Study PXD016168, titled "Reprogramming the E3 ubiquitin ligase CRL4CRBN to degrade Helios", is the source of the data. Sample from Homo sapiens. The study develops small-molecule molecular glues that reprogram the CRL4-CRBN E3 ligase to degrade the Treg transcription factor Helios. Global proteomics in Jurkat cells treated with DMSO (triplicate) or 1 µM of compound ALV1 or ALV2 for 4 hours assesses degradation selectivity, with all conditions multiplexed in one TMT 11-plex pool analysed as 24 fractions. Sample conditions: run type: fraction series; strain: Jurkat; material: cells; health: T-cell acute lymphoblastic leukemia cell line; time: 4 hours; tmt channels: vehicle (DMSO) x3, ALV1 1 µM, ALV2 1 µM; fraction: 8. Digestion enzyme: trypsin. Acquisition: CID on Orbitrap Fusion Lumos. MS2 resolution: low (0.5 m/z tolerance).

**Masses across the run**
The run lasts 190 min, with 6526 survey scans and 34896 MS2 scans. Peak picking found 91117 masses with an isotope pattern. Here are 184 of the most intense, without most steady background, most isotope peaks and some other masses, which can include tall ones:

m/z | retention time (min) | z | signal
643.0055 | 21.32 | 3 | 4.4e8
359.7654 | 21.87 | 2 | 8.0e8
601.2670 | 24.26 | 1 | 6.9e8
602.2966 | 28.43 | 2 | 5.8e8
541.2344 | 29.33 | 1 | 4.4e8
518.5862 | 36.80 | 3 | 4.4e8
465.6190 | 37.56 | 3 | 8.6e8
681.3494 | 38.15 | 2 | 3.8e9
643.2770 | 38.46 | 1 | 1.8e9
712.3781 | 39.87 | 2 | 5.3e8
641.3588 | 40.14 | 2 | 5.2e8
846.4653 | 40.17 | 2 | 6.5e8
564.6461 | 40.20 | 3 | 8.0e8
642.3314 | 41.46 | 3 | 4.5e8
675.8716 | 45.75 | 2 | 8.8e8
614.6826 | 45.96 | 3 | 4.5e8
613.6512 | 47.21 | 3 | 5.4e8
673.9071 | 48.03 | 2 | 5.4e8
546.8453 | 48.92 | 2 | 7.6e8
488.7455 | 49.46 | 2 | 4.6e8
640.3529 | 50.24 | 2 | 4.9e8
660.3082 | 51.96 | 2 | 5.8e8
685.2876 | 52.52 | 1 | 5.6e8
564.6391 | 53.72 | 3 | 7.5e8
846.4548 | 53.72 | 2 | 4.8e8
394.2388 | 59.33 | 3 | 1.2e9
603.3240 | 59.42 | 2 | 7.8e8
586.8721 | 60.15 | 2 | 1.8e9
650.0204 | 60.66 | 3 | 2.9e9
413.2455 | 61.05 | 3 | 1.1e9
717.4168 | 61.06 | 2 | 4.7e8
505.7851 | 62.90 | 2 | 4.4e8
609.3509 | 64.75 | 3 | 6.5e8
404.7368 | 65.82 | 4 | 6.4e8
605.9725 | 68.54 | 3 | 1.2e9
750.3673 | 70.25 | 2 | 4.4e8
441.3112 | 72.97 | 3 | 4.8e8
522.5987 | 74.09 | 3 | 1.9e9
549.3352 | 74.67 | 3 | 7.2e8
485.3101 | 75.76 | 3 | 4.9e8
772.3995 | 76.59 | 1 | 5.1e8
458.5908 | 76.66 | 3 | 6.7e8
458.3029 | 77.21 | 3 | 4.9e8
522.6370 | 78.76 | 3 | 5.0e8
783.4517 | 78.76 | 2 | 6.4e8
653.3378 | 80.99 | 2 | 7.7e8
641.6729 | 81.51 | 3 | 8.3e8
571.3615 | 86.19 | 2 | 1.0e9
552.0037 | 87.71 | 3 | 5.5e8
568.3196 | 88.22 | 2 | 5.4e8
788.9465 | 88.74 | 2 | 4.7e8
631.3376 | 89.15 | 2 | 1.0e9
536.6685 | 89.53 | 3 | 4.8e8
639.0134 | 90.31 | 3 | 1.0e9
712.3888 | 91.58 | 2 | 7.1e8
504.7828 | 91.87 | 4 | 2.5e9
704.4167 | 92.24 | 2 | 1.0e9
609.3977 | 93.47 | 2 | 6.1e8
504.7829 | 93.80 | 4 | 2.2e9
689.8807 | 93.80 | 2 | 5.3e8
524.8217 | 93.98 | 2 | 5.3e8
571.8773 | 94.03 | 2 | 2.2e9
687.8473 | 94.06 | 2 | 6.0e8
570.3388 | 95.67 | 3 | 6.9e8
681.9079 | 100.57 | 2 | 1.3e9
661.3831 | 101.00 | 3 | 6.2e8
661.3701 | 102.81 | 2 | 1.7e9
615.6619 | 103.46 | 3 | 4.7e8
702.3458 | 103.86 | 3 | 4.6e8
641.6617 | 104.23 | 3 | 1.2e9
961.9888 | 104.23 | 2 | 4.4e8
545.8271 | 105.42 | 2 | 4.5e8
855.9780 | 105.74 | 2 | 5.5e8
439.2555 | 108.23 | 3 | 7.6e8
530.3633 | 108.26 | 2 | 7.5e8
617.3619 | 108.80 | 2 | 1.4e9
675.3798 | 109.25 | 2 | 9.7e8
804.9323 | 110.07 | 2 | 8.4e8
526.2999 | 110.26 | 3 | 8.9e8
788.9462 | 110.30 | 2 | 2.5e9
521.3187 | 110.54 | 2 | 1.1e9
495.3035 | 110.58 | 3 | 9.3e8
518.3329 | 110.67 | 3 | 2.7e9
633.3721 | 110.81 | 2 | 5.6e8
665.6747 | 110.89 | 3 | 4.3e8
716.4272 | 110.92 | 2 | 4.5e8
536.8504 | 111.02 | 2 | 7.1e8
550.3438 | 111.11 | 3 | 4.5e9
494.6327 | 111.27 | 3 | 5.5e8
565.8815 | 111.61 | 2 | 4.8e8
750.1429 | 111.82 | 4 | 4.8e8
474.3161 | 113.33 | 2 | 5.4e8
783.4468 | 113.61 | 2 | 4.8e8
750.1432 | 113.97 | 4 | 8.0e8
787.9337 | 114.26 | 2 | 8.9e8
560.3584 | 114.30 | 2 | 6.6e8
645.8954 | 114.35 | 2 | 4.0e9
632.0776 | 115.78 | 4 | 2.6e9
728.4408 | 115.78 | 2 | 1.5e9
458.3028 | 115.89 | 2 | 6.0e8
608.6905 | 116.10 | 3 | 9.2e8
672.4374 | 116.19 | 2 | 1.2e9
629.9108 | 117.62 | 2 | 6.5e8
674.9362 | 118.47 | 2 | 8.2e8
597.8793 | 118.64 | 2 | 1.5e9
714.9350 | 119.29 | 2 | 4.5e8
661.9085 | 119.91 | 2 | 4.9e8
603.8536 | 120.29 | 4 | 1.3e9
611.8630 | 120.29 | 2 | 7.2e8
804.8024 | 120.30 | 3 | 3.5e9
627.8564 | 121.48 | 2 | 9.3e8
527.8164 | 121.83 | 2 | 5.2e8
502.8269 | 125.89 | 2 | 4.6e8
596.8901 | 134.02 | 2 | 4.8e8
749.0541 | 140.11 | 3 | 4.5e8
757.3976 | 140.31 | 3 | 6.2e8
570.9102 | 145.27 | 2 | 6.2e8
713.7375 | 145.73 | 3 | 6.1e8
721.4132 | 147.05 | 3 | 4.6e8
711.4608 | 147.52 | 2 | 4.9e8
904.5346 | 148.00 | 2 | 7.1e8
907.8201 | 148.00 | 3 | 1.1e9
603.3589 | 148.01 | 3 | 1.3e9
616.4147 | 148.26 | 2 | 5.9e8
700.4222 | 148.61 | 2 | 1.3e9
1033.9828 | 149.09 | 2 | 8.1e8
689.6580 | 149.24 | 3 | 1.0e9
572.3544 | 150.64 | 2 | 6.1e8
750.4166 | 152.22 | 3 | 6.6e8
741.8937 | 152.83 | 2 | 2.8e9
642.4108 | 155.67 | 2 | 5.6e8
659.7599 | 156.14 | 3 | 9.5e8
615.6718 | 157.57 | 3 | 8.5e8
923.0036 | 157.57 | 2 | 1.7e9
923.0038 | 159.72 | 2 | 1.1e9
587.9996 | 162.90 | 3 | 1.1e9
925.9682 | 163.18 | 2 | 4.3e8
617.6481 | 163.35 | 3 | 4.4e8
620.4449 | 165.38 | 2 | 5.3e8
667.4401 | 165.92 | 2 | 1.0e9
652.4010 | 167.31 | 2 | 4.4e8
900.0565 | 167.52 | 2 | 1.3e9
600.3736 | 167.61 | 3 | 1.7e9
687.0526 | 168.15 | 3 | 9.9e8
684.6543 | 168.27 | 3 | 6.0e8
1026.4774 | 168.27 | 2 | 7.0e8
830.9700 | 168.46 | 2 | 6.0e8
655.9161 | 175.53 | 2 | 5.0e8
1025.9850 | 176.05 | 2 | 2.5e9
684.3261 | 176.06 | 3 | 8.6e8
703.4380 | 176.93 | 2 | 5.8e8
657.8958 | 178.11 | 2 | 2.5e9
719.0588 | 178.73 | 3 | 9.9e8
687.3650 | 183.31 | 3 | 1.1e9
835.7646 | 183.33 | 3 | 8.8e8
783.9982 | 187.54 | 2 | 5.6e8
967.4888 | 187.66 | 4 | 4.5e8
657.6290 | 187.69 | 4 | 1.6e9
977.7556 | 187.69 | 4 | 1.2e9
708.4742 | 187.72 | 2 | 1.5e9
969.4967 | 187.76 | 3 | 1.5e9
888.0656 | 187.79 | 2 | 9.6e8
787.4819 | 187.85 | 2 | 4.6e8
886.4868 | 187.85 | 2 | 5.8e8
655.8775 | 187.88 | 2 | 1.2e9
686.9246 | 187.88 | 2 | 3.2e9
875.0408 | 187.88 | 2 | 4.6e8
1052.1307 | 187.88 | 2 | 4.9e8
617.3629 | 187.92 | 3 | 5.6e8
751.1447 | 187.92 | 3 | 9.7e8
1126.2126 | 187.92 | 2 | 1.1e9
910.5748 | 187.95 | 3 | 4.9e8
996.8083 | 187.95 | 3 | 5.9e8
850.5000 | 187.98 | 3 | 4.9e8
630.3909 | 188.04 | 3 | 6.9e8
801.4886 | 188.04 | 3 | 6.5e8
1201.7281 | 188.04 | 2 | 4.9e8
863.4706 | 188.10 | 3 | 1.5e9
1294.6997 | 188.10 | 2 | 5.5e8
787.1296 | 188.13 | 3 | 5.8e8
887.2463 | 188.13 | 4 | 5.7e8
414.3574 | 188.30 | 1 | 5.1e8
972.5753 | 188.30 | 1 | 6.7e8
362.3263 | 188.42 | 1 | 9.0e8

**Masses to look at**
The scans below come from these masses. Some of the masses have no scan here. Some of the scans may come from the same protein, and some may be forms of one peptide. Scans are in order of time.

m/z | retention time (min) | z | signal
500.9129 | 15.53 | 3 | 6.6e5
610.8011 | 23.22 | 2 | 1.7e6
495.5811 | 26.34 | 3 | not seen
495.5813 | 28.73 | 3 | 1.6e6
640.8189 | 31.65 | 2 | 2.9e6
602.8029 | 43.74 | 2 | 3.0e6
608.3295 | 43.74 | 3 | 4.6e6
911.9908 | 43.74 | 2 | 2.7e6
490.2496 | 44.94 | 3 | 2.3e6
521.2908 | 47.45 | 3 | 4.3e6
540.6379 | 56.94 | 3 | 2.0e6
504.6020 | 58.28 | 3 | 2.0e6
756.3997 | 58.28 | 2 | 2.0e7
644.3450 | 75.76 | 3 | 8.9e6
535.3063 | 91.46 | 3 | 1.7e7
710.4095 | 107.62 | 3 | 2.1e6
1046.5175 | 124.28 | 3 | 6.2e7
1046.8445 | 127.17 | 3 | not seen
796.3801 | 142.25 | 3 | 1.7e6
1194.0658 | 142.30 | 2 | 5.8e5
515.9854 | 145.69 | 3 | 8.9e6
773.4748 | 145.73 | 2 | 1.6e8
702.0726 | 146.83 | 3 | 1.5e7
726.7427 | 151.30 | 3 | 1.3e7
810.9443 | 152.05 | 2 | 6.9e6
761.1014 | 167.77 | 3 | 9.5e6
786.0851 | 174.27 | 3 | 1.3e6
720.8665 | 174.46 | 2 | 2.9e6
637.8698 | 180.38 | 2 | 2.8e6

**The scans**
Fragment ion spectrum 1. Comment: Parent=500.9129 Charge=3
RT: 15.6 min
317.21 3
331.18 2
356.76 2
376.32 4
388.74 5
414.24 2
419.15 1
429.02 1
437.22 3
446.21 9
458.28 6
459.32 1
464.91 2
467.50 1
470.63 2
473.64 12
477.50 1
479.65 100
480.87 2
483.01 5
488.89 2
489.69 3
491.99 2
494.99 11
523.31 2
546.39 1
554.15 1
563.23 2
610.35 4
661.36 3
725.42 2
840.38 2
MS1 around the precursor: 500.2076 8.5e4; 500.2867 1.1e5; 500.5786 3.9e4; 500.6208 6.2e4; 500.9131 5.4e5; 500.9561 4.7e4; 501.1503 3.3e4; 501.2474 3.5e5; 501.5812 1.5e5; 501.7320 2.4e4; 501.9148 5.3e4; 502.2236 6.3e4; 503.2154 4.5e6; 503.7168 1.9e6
Matched peaks: 376.32 (y1 +K[+229.1629]), 523.31 (y2 +M[+15.9949]), 610.35 (y3 +S), 725.42 (y4 +D), 840.38 (y5 +D), 661.36 (b3 +[+229.1629]-M[+15.9949]FH), 388.74 (b4++ +D), 446.21 (b5++ +D), 437.22 (b5-H2O++), 494.99 (precursor-H2O+++)
Best match: [+229.1629]-M[+15.9949]FHDDSM[+15.9949]K[+229.1629]
Confidence: 99%
Other candidates: none found

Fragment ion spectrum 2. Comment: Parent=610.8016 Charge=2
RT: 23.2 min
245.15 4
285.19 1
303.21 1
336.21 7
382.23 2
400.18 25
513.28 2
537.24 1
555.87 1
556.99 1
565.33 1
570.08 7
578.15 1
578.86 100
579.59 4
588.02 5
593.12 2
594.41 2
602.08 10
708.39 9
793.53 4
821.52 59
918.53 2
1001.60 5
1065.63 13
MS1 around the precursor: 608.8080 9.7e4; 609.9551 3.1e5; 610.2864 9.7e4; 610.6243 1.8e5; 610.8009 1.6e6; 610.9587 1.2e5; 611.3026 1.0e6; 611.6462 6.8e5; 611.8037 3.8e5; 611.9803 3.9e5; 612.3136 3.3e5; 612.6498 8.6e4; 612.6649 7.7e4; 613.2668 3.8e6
Matched peaks: 303.21 (y2 +M[+15.9949]H), 400.18 (y3 +P), 513.28 (y4 +L), 594.41 (b3 +[+229.1629]-SNY), 708.39 (b4 +N), 821.52 (b5 +L), 918.53 (b6 +P), 1065.63 (b7 +M[+15.9949]), 285.19 (y2-H2O), 382.23 (y3-H2O), 793.53 (a5), 602.08 (precursor-H2O++)
Best match: [+229.1629]-SNYNLPM[+15.9949]H
Confidence: 99%
Other candidates: none found

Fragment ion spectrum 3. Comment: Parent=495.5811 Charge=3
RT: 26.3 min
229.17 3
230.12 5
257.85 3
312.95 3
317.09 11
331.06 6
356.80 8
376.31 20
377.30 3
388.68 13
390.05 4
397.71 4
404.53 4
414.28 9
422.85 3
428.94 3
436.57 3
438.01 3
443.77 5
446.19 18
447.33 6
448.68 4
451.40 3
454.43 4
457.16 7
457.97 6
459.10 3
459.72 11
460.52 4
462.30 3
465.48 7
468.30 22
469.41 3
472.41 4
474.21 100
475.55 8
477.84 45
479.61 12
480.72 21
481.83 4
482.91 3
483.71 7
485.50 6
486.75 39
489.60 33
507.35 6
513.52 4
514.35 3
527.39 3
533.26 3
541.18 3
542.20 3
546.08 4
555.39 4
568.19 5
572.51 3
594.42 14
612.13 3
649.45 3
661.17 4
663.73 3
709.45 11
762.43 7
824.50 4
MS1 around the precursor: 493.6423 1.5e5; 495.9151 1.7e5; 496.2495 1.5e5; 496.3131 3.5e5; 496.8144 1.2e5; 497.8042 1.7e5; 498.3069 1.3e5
Compared with scan 1, this peptide measures about 16.00 Da lighter. Shared peaks include that scan's b4++, b5++ and y1. Moved by the same mass: that scan's y2 to 507.35, y3 to 594.42, y4 to 709.45, y5 to 824.50.
Matched peaks: 376.31 (y1 +K[+229.1629]), 507.35 (y2 +M), 594.42 (y3 +S), 709.45 (y4 +D), 824.50 (y5 +D), 388.68 (b4++), 446.19 (b5++ +D), 480.72 (b6-H2O++)
Best match: [+229.1629]-M[+15.9949]FHDDSMK[+229.1629]
Confidence: 99%
Other candidates: none found

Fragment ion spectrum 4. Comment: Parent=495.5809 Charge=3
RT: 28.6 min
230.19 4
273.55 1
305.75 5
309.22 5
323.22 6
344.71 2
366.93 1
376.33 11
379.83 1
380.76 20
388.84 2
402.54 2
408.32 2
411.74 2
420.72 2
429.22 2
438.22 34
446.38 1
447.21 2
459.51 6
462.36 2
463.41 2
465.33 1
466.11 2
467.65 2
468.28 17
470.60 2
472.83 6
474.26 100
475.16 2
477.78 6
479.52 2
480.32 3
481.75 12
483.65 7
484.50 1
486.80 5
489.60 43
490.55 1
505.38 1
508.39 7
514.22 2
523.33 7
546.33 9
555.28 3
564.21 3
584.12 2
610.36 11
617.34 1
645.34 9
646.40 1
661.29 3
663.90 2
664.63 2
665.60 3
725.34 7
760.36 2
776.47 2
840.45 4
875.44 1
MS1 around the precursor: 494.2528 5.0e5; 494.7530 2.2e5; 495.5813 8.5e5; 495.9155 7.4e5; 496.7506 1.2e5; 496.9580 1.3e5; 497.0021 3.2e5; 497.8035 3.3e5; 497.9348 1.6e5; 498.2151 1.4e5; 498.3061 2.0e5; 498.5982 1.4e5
Against scan 1, this peptide measures about 16.00 Da lighter. The peaks in common include scan 1's y1, y2, y3, y4 and y5. Moved by the same mass, divided by the ion's charge: that scan's b3 to 645.34, b4++ to 380.76, b5++ to 438.22.
Matched peaks: 376.33 (y1 +K[+229.1629]), 523.33 (y2 +M[+15.9949]), 610.36 (y3 +S), 305.75 (y3++), 725.34 (y4 +D), 840.45 (y5 +D), 508.39 (b2 +[+229.1629]-MF), 645.34 (b3 +H), 323.22 (b3++), 380.76 (b4++ +D), 438.22 (b5++ +D), 481.75 (b6++ +S), 555.28 (b7++ +M[+15.9949]), 411.74 (y5-H2O++), 472.83 (b6-H2O++), 546.33 (b7-H2O++), 646.40 (b3 13C)
Best match: [+229.1629]-MFHDDSM[+15.9949]K[+229.1629]
Confidence: 99%
Other candidates: none found

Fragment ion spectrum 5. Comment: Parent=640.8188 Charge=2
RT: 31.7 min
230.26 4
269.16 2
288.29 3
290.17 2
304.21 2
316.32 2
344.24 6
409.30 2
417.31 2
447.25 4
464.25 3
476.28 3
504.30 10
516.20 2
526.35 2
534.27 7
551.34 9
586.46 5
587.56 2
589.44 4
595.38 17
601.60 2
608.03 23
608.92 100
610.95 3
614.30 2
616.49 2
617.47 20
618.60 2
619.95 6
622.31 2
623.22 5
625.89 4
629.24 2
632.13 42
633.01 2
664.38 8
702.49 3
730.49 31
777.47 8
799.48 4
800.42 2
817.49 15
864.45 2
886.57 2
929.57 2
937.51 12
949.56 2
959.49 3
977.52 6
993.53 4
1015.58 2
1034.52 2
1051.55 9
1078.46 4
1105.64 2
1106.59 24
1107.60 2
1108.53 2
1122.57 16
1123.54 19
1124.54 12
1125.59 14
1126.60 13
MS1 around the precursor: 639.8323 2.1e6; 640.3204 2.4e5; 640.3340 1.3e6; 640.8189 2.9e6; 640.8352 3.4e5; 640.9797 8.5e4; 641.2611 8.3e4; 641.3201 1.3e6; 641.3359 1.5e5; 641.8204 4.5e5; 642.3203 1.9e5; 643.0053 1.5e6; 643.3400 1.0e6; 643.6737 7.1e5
Matched peaks: 304.21 (y2 +ER), 464.25 (y3 +C[+57.0215]), 551.34 (y4 +S), 664.38 (y5 +L), 777.47 (y6 +L), 937.51 (y7 +C[+57.0215]), 344.24 (b1 +[+229.1629]-N), 504.30 (b2 +C[+57.0215]), 617.47 (b3 +L), 730.49 (b4 +L), 817.49 (b5 +S), 977.52 (b6 +C[+57.0215]), 1106.59 (b7 +E), 447.25 (y3-NH3), 534.27 (y4-NH3), 799.48 (b5-H2O), 959.49 (b6-H2O), 316.32 (a1), 476.28 (a2), 589.44 (a3), 702.49 (a4), 632.13 (precursor-H2O++), 618.60 (b3 13C), 1107.60 (b7 13C)
Best match: [+229.1629]-NC[+57.0215]LLSC[+57.0215]ER
Confidence: 99%
Other candidates: none found

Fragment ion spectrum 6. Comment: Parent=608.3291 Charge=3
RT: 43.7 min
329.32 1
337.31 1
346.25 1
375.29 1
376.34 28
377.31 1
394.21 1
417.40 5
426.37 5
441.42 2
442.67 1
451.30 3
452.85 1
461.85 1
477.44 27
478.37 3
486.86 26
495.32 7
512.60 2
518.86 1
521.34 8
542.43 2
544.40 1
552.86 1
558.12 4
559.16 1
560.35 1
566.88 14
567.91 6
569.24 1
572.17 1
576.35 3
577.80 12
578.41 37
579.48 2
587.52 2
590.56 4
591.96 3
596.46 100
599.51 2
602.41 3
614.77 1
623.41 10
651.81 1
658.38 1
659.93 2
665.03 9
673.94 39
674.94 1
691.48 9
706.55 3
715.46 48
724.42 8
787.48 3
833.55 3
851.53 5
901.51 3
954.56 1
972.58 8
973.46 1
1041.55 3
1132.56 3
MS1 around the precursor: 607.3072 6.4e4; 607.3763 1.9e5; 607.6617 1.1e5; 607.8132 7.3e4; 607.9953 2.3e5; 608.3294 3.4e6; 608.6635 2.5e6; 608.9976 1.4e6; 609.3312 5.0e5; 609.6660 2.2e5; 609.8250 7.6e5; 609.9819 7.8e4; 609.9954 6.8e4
Matched peaks: 376.34 (y1 +K[+229.1629]), 477.44 (y2 +T), 578.41 (y3 +T), 691.48 (y4 +L), 851.53 (y5 +C[+57.0215]), 426.37 (y5++), 787.48 (b6), 901.51 (b7 +N), 451.30 (b7++), 972.58 (b8 +A), 486.86 (b8++), 1132.56 (b9 +C[+57.0215]), 566.88 (b9++), 623.41 (b10++ +L), 673.94 (b11++ +T), 724.42 (b12++ +T), 833.55 (y5-H2O), 659.93 (y10-H2O++), 665.03 (b11-H2O++), 715.46 (b12-H2O++), 602.41 (precursor-H2O+++), 377.31 (y1 13C), 478.37 (y2 13C), 579.48 (y3 13C), 973.46 (b8 13C)
Best match: [+229.1629]-VSAGNENAC[+57.0215]LTTK[+229.1629]
Confidence: 99%
Other candidates: none found

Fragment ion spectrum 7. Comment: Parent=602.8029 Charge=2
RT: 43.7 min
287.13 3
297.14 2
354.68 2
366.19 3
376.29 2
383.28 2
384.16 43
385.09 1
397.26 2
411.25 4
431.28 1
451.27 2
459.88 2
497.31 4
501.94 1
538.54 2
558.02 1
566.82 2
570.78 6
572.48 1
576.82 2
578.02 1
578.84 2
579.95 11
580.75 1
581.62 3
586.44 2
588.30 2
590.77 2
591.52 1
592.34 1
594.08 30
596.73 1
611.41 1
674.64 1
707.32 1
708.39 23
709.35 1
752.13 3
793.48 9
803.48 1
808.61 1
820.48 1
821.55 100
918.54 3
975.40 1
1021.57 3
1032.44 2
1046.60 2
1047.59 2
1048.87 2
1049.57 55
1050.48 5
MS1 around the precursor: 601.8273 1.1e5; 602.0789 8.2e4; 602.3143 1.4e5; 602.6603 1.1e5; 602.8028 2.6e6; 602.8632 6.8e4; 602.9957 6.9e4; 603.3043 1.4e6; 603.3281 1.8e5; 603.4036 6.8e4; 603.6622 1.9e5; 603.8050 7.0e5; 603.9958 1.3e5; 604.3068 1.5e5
Compared with scan 2, this peptide measures about 16.00 Da lighter. The peaks in common include scan 2's b4, b5 and b6. Shifted by that mass: scan 2's b7 to 1049.57, y2 to 287.13, y3 to 384.16, y4 to 497.31.
Matched peaks: 287.13 (y2 +MH), 384.16 (y3 +P), 497.31 (y4 +L), 708.39 (b4), 821.55 (b5 +L), 918.54 (b6 +P), 1049.57 (b7 +M), 366.19 (y3-H2O), 793.48 (a5), 1021.57 (a7), 594.08 (precursor-H2O++), 385.09 (y3 13C), 709.35 (b4 13C), 1050.48 (b7 13C)
Best match: [+229.1629]-SNYNLPMH
Confidence: 99%
Other candidates: none found

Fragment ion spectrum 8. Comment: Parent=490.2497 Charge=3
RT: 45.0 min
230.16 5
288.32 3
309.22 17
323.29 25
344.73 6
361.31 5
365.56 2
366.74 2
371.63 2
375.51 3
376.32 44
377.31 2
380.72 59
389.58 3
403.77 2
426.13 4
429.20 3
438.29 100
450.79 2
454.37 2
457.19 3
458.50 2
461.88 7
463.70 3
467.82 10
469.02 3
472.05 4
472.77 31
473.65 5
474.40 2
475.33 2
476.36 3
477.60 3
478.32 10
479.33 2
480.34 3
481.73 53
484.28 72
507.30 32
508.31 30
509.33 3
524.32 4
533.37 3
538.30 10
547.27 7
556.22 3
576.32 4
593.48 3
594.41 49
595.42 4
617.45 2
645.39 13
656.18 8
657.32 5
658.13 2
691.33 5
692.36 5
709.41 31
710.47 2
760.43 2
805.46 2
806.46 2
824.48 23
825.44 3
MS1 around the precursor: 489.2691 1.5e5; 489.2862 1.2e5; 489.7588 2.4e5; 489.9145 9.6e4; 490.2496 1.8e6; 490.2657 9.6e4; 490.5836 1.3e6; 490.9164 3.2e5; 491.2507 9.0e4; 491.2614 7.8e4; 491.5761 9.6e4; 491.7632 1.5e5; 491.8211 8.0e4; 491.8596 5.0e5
Against scan 4, the neutral mass is about 15.99 Da lighter. Shared peaks include scan 4's b3, b3++, b4++, b5++ and y1. Moved by the same mass, divided by the ion's charge: that scan's b7++ to 547.27, y2 to 507.30, y3 to 594.41, y4 to 709.41, y5 to 824.48.
Matched peaks: 376.32 (y1 +K[+229.1629]), 507.30 (y2 +M), 594.41 (y3 +S), 709.41 (y4 +D), 824.48 (y5 +D), 361.31 (b1 +[+229.1629]-M), 645.39 (b3 +FH), 323.29 (b3++), 760.43 (b4 +D), 380.72 (b4++), 438.29 (b5++ +D), 547.27 (b7++ +SM), 538.30 (b7-H2O++), 480.34 (a2), 481.73 (b6++ or y6++), 484.28 (precursor-H2O+++), 377.31 (y1 13C), 595.42 (y3 13C), 710.47 (y4 13C), 825.44 (y5 13C)
Best match: [+229.1629]-MFHDDSMK[+229.1629]
Confidence: 99%
Other candidates: none found

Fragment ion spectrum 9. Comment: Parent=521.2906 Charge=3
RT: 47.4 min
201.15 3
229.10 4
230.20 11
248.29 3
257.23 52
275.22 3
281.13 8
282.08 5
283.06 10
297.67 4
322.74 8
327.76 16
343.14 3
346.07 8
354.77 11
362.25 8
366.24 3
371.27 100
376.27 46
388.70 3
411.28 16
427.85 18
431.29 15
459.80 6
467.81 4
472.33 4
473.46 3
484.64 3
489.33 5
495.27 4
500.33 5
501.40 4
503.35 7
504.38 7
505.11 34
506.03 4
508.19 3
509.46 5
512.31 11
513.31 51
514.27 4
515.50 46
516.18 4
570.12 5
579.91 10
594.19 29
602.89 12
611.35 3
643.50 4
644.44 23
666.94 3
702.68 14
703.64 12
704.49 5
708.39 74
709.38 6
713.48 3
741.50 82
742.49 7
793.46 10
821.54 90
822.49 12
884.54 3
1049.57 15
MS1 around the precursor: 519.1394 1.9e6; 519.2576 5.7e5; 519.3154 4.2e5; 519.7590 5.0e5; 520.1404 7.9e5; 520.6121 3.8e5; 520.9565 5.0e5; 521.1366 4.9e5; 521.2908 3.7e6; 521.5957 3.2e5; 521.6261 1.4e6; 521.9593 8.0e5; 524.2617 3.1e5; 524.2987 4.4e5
Compared with scan 7, this peptide measures about 357.26 Da heavier. Recurring here: that scan's b4, b5 and b7. Shifted by that mass: scan 7's y2 to 644.44 (y3 here), y3 to 741.50 (y4 here).
Matched peaks: 376.27 (y1 +K[+229.1629]), 513.31 (y2 +H), 257.23 (y2++), 644.44 (y3 +M), 322.74 (y3++), 741.50 (y4 +P), 371.27 (y4++), 427.85 (y5++ +L), 431.29 (b2 +[+229.1629]-SN), 708.39 (b4 +YN), 354.77 (b4++), 821.54 (b5 +L), 411.28 (b5++), 459.80 (b6++ +P), 1049.57 (b7 +M), 594.19 (b8++ or b3), 515.50 (precursor-H2O+++), 514.27 (y2 13C), 709.38 (b4 13C), 742.49 (y4 13C), 822.49 (b5 13C)
Best match: [+229.1629]-SNYNLPMHK[+229.1629]
Confidence: 99%
Other candidates: none found

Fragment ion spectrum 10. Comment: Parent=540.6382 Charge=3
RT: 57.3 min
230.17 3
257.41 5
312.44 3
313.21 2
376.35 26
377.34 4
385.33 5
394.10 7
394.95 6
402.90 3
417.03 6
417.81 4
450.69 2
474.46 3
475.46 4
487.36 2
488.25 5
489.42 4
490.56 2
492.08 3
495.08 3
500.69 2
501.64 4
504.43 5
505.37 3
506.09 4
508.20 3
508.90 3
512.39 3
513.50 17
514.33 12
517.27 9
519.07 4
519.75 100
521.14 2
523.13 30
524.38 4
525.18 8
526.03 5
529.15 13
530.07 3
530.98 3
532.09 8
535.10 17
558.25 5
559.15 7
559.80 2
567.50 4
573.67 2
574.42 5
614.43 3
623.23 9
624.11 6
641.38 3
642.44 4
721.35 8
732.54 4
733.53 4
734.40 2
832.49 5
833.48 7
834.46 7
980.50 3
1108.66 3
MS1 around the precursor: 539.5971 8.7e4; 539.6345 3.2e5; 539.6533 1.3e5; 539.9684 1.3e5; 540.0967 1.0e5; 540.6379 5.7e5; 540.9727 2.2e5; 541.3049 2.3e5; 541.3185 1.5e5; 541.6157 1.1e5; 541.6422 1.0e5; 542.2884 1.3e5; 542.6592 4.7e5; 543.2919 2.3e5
Matched peaks: 376.35 (y1 +K[+229.1629]), 513.50 (y2 +H), 641.38 (y3 +Q), 832.49 (b5), 623.23 (b8++ +FQH), 535.10 (precursor-H2O+++), 377.34 (y1 13C)
Best match: [+229.1629]-IM[+15.9949]ENVFQHK[+229.1629]
Confidence: 99%
Other candidates: none found

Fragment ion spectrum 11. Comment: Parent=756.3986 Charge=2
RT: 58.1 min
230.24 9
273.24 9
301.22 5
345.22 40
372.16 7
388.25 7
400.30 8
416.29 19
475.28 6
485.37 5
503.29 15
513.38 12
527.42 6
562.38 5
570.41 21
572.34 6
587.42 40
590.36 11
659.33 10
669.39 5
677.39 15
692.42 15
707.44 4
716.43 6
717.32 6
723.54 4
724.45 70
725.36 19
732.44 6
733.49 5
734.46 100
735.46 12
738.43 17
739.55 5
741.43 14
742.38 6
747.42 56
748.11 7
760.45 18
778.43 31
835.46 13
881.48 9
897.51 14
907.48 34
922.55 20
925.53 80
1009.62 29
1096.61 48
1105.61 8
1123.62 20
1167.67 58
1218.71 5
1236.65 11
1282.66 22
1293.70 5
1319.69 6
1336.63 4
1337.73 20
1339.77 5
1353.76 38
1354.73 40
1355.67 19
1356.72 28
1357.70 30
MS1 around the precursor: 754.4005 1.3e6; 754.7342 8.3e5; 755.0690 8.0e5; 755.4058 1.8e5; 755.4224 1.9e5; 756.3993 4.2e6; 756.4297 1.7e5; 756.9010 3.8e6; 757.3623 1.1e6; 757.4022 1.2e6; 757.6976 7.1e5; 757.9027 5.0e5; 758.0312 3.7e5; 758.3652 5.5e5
Matched peaks: 587.42 (y5), 734.46 (y6 +F), 835.46 (y7 +T), 922.55 (y8 +S), 1009.62 (y9 +S), 1096.61 (y10 +S), 1167.67 (y11 +A), 345.22 (b1 +[+229.1629]-D), 416.29 (b2 +A), 503.29 (b3 +S), 590.36 (b4 +S), 677.39 (b5 +S), 778.43 (b6 +T), 925.53 (b7 +F), 1123.62 (b9 +PT), 1236.65 (b10 +L), 1337.73 (b11 +T), 570.41 (y5-NH3), 716.43 (y6-H2O), 485.37 (b3-H2O), 572.34 (b4-H2O), 659.33 (b5-H2O), 760.45 (b6-H2O), 907.48 (b7-H2O), 1105.61 (b9-H2O), 1218.71 (b10-H2O), 1319.69 (b11-H2O), 388.25 (a2), 475.28 (a3), 562.38 (a4), 897.51 (a7), 747.42 (precursor-H2O++), 735.46 (y6 13C)
Best match: [+229.1629]-DASSSTFPTLTR
Confidence: 99%
Other candidates: none found

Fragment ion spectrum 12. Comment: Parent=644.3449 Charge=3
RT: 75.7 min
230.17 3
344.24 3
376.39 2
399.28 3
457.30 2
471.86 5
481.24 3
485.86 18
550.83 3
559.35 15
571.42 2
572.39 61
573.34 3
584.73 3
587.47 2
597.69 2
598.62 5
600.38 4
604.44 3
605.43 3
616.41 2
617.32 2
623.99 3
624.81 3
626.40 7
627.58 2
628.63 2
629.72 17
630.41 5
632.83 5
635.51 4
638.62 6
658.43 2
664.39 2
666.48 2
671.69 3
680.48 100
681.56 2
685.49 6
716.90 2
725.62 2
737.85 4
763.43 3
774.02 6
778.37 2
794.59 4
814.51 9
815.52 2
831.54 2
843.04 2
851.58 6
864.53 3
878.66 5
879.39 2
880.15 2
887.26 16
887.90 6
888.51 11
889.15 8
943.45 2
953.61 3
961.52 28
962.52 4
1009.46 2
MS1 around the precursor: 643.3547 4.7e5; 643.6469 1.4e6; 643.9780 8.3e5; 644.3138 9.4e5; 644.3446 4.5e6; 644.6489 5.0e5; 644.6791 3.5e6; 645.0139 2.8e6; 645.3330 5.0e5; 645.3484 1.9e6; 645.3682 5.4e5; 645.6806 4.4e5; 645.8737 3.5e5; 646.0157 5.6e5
Matched peaks: 600.38 (y5), 763.43 (y6 +Y), 864.53 (y7 +T), 961.52 (y8 +P), 559.35 (y9++ +R), 623.99 (y10++ +E), 680.48 (y11++ +I), 794.59 (y13++ +LD), 344.24 (b1 +[+229.1629]-N), 457.30 (b2 +L), 572.39 (b3 +D), 685.49 (b4 +I), 814.51 (b5 +E), 485.86 (b6++ +R), 716.90 (b10++), 774.02 (b11++ +N), 953.61 (b6-NH3), 573.34 (b3 13C), 815.52 (b5 13C), 962.52 (y8 13C)
Best match: [+229.1629]-NLDIERPTYTNLN[-17.0265]R
Confidence: 60%
Other candidates: [+229.1629]-NLDIERPTYTN[-17.0265]LNR, 10%

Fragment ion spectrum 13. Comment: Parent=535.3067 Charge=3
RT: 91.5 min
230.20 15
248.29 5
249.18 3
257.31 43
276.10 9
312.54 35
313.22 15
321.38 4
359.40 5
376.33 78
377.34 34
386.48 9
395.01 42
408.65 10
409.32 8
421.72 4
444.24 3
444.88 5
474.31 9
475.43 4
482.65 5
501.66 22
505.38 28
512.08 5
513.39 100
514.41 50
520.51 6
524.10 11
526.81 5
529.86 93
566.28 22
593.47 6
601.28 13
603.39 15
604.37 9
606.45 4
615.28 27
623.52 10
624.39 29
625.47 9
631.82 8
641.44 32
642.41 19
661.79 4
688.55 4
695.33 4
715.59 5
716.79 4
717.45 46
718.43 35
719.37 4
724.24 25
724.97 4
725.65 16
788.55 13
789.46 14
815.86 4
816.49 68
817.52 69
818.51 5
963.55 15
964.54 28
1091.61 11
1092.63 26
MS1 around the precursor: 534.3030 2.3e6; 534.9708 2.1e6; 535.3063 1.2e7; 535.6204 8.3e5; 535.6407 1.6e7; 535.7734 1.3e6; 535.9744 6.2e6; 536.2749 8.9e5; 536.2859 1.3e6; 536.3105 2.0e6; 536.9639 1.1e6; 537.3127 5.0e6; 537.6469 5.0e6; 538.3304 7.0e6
Relative to scan 10, the neutral mass is about 15.99 Da lighter. The peaks in common include that scan's y1, y2 and y3. Moved by the same mass, divided by the ion's charge: that scan's b5 to 816.49, b8++ to 615.28.
Matched peaks: 376.33 (y1 +K[+229.1629]), 513.39 (y2 +H), 257.31 (y2++), 641.44 (y3 +Q), 321.38 (y3++), 788.55 (y4 +F), 395.01 (y4++), 444.24 (y5++ +V), 501.66 (y6++ +N), 566.28 (y7++ +E), 474.31 (b2 +[+229.1629]-IM), 603.39 (b3 +E), 717.45 (b4 +N), 816.49 (b5 +V), 408.65 (b5++), 963.55 (b6 +F), 1091.61 (b7 +Q), 615.28 (b8++ +H), 623.52 (y3-H2O), 624.39 (y3-NH3), 625.47 (y3-NH3 13C)
Best match: [+229.1629]-IMENVFQHK[+229.1629]
Confidence: 99%
Other candidates: none found

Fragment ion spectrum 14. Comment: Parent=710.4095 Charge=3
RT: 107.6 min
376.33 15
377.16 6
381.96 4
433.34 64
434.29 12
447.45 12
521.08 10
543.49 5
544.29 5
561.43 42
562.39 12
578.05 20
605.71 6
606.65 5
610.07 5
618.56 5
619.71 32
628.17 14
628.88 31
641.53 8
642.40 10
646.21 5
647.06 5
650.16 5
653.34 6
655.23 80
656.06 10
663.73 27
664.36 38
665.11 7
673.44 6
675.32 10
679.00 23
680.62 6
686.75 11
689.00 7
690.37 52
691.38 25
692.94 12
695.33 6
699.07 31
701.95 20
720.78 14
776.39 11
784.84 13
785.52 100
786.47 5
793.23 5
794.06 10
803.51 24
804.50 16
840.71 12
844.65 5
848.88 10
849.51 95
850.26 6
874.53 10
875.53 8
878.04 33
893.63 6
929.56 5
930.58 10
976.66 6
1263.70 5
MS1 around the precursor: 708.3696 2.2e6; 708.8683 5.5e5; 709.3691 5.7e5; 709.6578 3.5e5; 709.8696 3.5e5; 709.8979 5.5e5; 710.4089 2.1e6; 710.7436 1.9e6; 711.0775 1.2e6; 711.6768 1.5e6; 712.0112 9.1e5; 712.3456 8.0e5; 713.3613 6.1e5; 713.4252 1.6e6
Matched peaks: 376.33 (y1 +K[+229.1629]), 433.34 (y2 +G), 561.43 (y3 +Q), 690.37 (y4 +E), 803.51 (y5 +L), 874.53 (y6 +A), 675.32 (y10++), 893.63 (b6), 447.45 (b6++), 521.08 (b7++ +F), 578.05 (b8++ +N), 664.36 (b10++ +TA), 720.78 (b11++ +L), 784.84 (b12++ +E), 848.88 (b13++ +Q), 544.29 (y3-NH3), 673.44 (y4-NH3), 434.29 (y2 13C), 562.39 (y3 13C), 691.38 (y4 13C), 804.50 (y5 13C)
Best match: [+229.1629]-QHATLLFNTALEQGK[+229.1629]
Confidence: 99%
Other candidates: none found

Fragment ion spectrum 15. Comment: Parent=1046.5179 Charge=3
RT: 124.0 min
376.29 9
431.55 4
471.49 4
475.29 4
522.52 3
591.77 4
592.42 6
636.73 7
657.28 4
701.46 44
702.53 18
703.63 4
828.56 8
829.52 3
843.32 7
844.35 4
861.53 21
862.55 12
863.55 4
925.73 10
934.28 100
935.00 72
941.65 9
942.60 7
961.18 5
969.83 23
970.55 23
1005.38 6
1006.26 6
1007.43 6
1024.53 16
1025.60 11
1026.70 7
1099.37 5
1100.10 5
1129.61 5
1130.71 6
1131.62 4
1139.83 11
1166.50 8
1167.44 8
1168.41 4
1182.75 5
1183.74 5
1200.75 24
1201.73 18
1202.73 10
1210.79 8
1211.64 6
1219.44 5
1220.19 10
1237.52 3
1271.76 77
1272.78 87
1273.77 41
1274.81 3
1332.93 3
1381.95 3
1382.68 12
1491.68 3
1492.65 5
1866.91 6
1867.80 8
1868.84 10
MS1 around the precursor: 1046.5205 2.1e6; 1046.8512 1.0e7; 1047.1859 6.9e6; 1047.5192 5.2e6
Matched peaks: 376.29 (y1 +K[+229.1629]), 475.29 (y2 +V), 701.46 (y4 +PE), 861.53 (y5 +C[+57.0215]), 1024.53 (y6 +Y), 1866.91 (y14), 934.28 (y14++), 969.83 (y15++ +A), 828.56 (b5), 941.65 (b6 +I), 1129.61 (b8 +TS), 1200.75 (b9 +A), 1271.76 (b10 +A), 1182.75 (b9-H2O), 1183.74 (b9-NH3), 702.53 (y4 13C), 829.52 (b5 13C), 862.55 (y5 13C), 1201.73 (b9 13C), 1867.80 (y14 13C)
Best match: [+229.1629]-IIEENITSAAPSNDQDGEYC[+57.0215]PEVK[+229.1629]
Confidence: 90%
Other candidates: none found

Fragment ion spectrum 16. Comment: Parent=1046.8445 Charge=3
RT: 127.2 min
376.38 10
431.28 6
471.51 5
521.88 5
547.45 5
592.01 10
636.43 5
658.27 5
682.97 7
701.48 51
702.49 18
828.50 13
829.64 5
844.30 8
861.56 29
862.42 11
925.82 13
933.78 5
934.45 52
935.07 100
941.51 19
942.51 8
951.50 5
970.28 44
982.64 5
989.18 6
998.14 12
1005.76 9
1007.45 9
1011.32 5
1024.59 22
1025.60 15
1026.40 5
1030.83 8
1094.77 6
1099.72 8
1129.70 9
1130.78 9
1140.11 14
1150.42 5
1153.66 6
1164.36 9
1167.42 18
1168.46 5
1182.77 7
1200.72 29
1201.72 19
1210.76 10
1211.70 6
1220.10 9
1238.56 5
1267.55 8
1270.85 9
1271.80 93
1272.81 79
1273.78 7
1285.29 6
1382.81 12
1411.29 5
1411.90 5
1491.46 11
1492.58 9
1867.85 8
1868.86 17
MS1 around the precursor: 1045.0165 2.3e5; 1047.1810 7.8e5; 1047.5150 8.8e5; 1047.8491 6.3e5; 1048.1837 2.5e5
Against scan 15, the neutral mass is about 0.98 Da heavier. The peaks in common include that scan's b9, b10, y1, y4, y5, y6, y14++ and y15++.
Matched peaks: 376.38 (y1 +K[+229.1629]), 701.48 (y4 +PEV), 861.56 (y5 +C[+57.0215]), 431.28 (y5++), 1024.59 (y6 +Y), 1153.66 (y7 +E), 1867.85 (y14), 934.45 (y14++), 970.28 (y15++ +A), 1005.76 (y16++ +A), 1099.72 (y18++ +TS), 828.50 (b5), 941.51 (b6 +I), 471.51 (b6++), 521.88 (b7++ +T), 1129.70 (b8 +S), 1200.72 (b9 +A), 1271.80 (b10 +A), 636.43 (b10++), 1182.77 (b9-H2O), 1130.78 (b19-H2O++), 1210.76 (y8 or b20-H2O++), 702.49 (y4 13C), 829.64 (b5 13C), 862.42 (y5 13C), 942.51 (b6 13C), 1201.72 (b9 13C), 1272.81 (b10 13C)
Best match: [+229.1629]-IIEENITSAAPSN[+0.9840]DQDGEYC[+57.0215]PEVK[+229.1629]
Confidence: 65%
Other candidates: [+229.1629]-IIEENITSAAPSNDQ[+0.9840]DGEYC[+57.0215]PEVK[+229.1629], 20%

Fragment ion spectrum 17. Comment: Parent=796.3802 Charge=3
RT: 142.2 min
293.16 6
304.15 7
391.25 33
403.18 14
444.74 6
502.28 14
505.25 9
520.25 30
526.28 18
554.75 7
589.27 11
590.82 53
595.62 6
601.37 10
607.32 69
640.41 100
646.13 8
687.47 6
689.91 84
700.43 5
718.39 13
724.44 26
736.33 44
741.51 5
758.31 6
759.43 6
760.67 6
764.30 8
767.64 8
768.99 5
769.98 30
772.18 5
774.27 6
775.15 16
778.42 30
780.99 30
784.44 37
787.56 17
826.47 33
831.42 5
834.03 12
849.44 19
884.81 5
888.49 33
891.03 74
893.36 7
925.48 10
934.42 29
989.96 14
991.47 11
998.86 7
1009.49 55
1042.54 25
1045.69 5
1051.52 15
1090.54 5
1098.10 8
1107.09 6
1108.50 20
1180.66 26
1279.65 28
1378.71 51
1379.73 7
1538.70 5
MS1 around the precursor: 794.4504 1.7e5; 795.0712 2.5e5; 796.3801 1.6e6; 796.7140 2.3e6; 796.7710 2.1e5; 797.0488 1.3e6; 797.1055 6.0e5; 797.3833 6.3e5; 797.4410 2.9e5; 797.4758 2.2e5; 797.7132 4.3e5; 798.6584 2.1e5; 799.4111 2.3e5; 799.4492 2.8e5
Matched peaks: 304.15 (y2 +ER), 391.25 (y3 +S), 520.25 (y4 +E), 607.32 (y5 +S), 736.33 (y6 +E), 849.44 (y7 +L), 1009.49 (y8 +C[+57.0215]), 505.25 (y8++), 1108.50 (y9 +V), 554.75 (y9++), 888.49 (b6), 444.74 (b6++), 1051.52 (b7 +Y), 526.28 (b7++), 1180.66 (b8 +E), 590.82 (b8++), 1279.65 (b9 +V), 640.41 (b9++), 1378.71 (b10 +V), 689.91 (b10++), 1538.70 (b11 +C[+57.0215]), 769.98 (b11++), 826.47 (b12++ +L), 891.03 (b13++ +E), 934.42 (b14++ +S), 998.86 (b15++ +E), 1042.54 (b16++ +S), 1107.09 (b17++ +E), 502.28 (y4-H2O), 589.27 (y5-H2O), 718.39 (y6-H2O), 831.42 (y7-H2O), 991.47 (y8-H2O), 1090.54 (y9-H2O), 741.51 (y12-H2O++), 758.31 (b5-NH3), 925.48 (b14-H2O++), 989.96 (b15-H2O++), 1098.10 (b17-H2O++), 1379.73 (b10 13C)
Best match: [+229.1629]-NNTDTLYEVVC[+57.0215]LESESER
Confidence: 99%
Other candidates: none found

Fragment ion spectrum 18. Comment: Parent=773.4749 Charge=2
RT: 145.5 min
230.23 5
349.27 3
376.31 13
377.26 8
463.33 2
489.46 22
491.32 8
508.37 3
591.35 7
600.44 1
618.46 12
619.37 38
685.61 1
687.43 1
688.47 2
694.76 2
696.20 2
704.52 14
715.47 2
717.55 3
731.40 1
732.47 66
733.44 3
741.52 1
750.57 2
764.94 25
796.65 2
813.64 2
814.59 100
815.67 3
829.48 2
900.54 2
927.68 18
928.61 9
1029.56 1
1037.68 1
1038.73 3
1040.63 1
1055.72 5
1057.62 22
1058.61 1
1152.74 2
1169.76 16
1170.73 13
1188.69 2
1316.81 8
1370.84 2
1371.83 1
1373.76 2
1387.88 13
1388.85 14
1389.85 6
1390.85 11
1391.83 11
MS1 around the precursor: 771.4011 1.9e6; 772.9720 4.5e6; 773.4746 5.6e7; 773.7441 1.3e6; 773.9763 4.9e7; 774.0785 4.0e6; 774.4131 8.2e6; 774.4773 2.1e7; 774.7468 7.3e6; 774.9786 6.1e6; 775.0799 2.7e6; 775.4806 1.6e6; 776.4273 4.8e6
Matched peaks: 376.31 (y1 +K[+229.1629]), 489.46 (y2 +L), 618.46 (y3 +E), 717.55 (y4 +V), 814.59 (y5 +P), 927.68 (y6 +L), 1055.72 (y7 +Q), 1169.76 (y8 +N), 377.26 (b1 +[+229.1629]-F), 491.32 (b2 +N), 619.37 (b3 +Q), 732.47 (b4 +L), 928.61 (b6 +PV), 1057.62 (b7 +E), 1170.73 (b8 +L), 796.65 (y5-H2O), 1037.68 (y7-H2O), 1038.73 (y7-NH3), 715.47 (b4-NH3), 1040.63 (b7-NH3), 349.27 (a1), 463.33 (a2), 591.35 (a3), 704.52 (a4), 733.44 (b4 13C), 815.67 (y5 13C), 1058.61 (b7 13C)
Best match: [+229.1629]-FNQLPVELK[+229.1629]
Confidence: 99%
Other candidates: none found

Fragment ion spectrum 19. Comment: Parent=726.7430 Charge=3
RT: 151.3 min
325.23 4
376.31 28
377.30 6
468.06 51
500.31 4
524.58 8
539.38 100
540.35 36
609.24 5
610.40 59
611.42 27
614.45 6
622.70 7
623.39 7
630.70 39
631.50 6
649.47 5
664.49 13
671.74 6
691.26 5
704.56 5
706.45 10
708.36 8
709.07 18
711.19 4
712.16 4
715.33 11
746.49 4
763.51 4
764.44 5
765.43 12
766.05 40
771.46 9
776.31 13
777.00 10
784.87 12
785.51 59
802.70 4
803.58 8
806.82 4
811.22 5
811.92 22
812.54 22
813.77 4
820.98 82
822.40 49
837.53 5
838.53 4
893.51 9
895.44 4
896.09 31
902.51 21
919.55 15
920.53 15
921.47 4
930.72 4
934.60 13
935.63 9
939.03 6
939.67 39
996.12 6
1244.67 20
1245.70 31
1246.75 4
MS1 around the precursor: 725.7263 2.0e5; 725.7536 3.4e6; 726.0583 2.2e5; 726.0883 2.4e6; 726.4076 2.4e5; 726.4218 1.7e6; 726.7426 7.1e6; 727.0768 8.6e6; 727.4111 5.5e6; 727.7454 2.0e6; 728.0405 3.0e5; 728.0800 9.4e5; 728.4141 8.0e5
Matched peaks: 376.31 (y1 +K[+229.1629]), 539.38 (y2 +Y), 610.40 (y3 +A), 837.53 (y5 +NL), 934.60 (y6 +P), 468.06 (y6++), 524.58 (y7++ +L), 630.70 (y9++ +PD), 708.36 (y10++ +R), 765.43 (y11++ +N), 822.40 (y12++ +L), 939.03 (y14++ +SF), 649.47 (b6), 763.51 (b7 +N), 919.55 (b8 +R), 1244.67 (b11 +PDL), 784.87 (b14++ +PNL), 706.45 (y4-NH3), 746.49 (b7-NH3), 811.92 (b15-NH3++ or b15-H2O++), 377.30 (y1 13C), 540.35 (y2 13C), 611.42 (y3 13C), 935.63 (y6 13C)
Best match: TSLSFLNRPDLPNLAYK[+229.1629]
Confidence: 99%
Other candidates: none found

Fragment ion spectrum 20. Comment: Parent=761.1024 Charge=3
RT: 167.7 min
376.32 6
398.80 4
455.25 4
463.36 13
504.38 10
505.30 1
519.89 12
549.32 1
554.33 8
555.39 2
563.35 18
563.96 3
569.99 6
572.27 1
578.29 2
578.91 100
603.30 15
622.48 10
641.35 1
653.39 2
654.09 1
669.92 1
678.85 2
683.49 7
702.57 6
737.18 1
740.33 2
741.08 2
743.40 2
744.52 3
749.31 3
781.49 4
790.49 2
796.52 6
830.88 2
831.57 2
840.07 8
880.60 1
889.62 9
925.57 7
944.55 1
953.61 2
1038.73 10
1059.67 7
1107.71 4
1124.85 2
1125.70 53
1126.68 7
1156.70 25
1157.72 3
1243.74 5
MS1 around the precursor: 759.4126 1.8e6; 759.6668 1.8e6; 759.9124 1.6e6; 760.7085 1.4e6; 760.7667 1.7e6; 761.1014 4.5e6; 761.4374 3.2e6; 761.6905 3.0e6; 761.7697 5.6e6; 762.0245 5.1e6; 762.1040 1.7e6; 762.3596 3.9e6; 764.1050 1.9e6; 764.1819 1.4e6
Matched peaks: 376.32 (y1 +K[+229.1629]), 504.38 (y2 +Q), 702.57 (y4 +VV), 831.57 (y5 +E), 1059.67 (y7 +PM), 1156.70 (y8 +P), 578.91 (y8++), 1243.74 (y9 +S), 622.48 (y9++), 678.85 (y10++ +L), 683.49 (b4), 796.52 (b5 +I), 925.57 (b6 +E), 463.36 (b6++), 1038.73 (b7 +L), 519.89 (b7++), 1125.70 (b8 +S), 563.35 (b8++), 790.49 (b12++), 840.07 (b13++ +V), 889.62 (b14++ +V), 569.99 (y8-H2O++), 1107.71 (b8-H2O), 554.33 (b8-H2O++), 781.49 (b12-H2O++), 505.30 (y2 13C), 1126.68 (b8 13C), 1157.72 (y8 13C)
Best match: [+229.1629]-EPVQIELSPPMEVVQK[+229.1629]
Confidence: 99%
Other candidates: none found

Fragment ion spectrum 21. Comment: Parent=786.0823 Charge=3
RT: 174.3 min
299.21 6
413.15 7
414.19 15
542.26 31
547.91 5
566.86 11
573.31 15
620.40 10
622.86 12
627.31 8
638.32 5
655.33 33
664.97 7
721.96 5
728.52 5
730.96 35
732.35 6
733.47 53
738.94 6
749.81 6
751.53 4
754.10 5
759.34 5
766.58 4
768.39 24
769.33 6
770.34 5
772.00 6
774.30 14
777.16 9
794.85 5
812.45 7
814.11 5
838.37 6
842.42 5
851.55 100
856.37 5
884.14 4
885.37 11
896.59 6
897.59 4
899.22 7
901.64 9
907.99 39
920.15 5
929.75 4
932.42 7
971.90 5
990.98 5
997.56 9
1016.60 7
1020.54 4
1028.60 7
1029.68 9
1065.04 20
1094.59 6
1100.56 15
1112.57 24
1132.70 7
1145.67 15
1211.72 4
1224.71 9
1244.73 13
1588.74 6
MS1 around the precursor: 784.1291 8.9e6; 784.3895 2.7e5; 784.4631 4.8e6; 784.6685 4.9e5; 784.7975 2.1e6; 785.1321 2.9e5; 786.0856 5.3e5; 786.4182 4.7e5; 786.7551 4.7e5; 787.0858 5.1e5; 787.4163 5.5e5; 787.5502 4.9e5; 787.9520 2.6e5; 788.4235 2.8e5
Matched peaks: -
Best match: unknown

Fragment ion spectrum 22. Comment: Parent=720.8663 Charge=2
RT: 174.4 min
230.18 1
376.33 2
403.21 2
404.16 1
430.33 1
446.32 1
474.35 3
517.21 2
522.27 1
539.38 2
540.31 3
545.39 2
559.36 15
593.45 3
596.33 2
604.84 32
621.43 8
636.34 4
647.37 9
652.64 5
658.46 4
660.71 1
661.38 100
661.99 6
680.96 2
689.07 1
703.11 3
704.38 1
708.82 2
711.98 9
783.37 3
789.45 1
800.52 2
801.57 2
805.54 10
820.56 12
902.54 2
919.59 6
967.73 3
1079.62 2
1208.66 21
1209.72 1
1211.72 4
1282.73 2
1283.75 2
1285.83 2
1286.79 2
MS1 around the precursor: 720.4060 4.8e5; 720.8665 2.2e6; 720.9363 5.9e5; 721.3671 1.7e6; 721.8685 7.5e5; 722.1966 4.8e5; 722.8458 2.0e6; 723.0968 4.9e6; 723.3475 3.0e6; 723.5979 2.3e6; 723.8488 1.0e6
Matched peaks: 522.27 (y4), 636.34 (y5 +N), 783.37 (y6 +F), 430.33 (b2 +[+229.1629]-SL), 545.39 (b3 +D), 658.46 (b4 +L), 805.54 (b5 +F), 919.59 (b6 +N), 1079.62 (b7 +C[+57.0215]), 1208.66 (b8 +E), 902.54 (b6-NH3), 711.98 (precursor-H2O++), 1209.72 (b8 13C)
Best match: [+229.1629]-SLDLFNC[+57.0215]EIT
Confidence: 99%
Other candidates: none found

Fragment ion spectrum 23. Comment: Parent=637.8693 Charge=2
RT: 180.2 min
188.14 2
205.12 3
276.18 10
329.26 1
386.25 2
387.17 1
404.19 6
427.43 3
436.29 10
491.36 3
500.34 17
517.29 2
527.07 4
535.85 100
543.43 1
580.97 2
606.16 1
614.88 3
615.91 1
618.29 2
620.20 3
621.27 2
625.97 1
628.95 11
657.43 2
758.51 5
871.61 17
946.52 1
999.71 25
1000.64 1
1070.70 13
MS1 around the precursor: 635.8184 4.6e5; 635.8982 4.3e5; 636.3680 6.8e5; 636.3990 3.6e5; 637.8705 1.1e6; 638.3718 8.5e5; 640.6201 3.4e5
Matched peaks: 205.12 (y1 +W), 276.18 (y2 +A), 404.19 (y3 +Q), 517.29 (y4 +L), 329.26 (b1 +[+229.1629]-V), 543.43 (b3 +TL), 657.43 (b4 +N), 758.51 (b5 +T), 871.61 (b6 +L), 999.71 (b7 +Q), 1070.70 (b8 +A), 386.25 (y3-H2O), 500.34 (y4-NH3), 628.95 (precursor-H2O++), 1000.64 (b7 13C)
Best match: [+229.1629]-VTLNTLQAW
Confidence: 99%
Other candidates: none found

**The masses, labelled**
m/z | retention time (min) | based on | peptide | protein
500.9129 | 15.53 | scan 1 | [+229.1629]-M[+15.9949]FHDDSM[+15.9949]K[+229.1629] | CHAF1B
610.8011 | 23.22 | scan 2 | [+229.1629]-SNYNLPM[+15.9949]H | RPL4
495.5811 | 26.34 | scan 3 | [+229.1629]-M[+15.9949]FHDDSMK[+229.1629] | CHAF1B
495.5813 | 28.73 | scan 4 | [+229.1629]-MFHDDSM[+15.9949]K[+229.1629] | CHAF1B
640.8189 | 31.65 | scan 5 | [+229.1629]-NC[+57.0215]LLSC[+57.0215]ER | FANCD2
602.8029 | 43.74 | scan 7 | [+229.1629]-SNYNLPMH | RPL4
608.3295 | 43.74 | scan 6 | [+229.1629]-VSAGNENAC[+57.0215]LTTK[+229.1629] | TUT7
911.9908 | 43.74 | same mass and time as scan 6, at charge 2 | [+229.1629]-VSAGNENAC[+57.0215]LTTK[+229.1629] | TUT7
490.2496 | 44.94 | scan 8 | [+229.1629]-MFHDDSMK[+229.1629] | CHAF1B
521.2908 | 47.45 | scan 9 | [+229.1629]-SNYNLPMHK[+229.1629] | RPL4
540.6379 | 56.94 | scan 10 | [+229.1629]-IM[+15.9949]ENVFQHK[+229.1629] | TUT7
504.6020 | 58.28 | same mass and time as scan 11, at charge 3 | [+229.1629]-DASSSTFPTLTR | FANCD2
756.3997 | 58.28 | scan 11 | [+229.1629]-DASSSTFPTLTR | FANCD2
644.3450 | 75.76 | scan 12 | [+229.1629]-NLDIERPTYTNLN[-17.0265]R (uncertain) | TUBA1A (or a close relative), if the peptide is right
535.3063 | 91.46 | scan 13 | [+229.1629]-IMENVFQHK[+229.1629] | TUT7
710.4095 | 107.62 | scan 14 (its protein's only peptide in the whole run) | [+229.1629]-QHATLLFNTALEQGK[+229.1629] | RIC1 (rests on one peptide)
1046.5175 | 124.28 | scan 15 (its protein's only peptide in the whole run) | [+229.1629]-IIEENITSAAPSNDQDGEYC[+57.0215]PEVK[+229.1629] | SRPK2 (rests on one peptide)
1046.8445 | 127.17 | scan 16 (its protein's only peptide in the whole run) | [+229.1629]-IIEENITSAAPSN[+0.9840]DQDGEYC[+57.0215]PEVK[+229.1629] (site uncertain) | SRPK2 (rests on one peptide)
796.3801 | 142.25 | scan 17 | [+229.1629]-NNTDTLYEVVC[+57.0215]LESESER | RABGAP1
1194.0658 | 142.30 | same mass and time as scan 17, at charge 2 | [+229.1629]-NNTDTLYEVVC[+57.0215]LESESER | RABGAP1
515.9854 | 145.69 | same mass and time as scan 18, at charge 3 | [+229.1629]-FNQLPVELK[+229.1629] | ABHD10
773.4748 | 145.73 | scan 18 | [+229.1629]-FNQLPVELK[+229.1629] | ABHD10
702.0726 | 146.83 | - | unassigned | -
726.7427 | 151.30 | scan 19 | TSLSFLNRPDLPNLAYK[+229.1629] | ABHD10
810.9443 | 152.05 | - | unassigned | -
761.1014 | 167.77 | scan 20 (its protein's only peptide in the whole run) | [+229.1629]-EPVQIELSPPMEVVQK[+229.1629] | REST (rests on one peptide)
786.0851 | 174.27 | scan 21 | unassigned | -
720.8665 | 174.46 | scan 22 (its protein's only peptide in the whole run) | [+229.1629]-SLDLFNC[+57.0215]EIT | ANP32E (rests on one peptide)
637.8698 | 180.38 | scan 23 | [+229.1629]-VTLNTLQAW | CHAF1B

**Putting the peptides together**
- Scans 1, 3, 4, 8 and 23: 2 peptides of Chromatin assembly factor 1 subunit B (CHAF1B, Q13112). These scans cover residues 227-234 and 484-492 of its 559 residues.
- Scans 2, 7 and 9: 2 peptides of Large ribosomal subunit protein uL4 (RPL4, P36578). These scans cover residues 275-283 of its 427 residues.
- Scans 5 and 11: 2 peptides of Fanconi anemia group D2 protein (FANCD2, Q9BXW9). These scans cover residues 112-119 and 1217-1228 of its 1451 residues.
- Scans 6, 10 and 13: 2 peptides of Terminal uridylyltransferase 7 (TUT7, Q5VYS8). These scans cover residues 322-330 and 409-421 of its 1495 residues.
- Scans 18 and 19: 2 peptides of Palmitoyl-protein thioesterase ABHD10, mitochondrial (ABHD10, Q9NUJ1). These scans cover residues 53-69 and 186-194 of its 306 residues.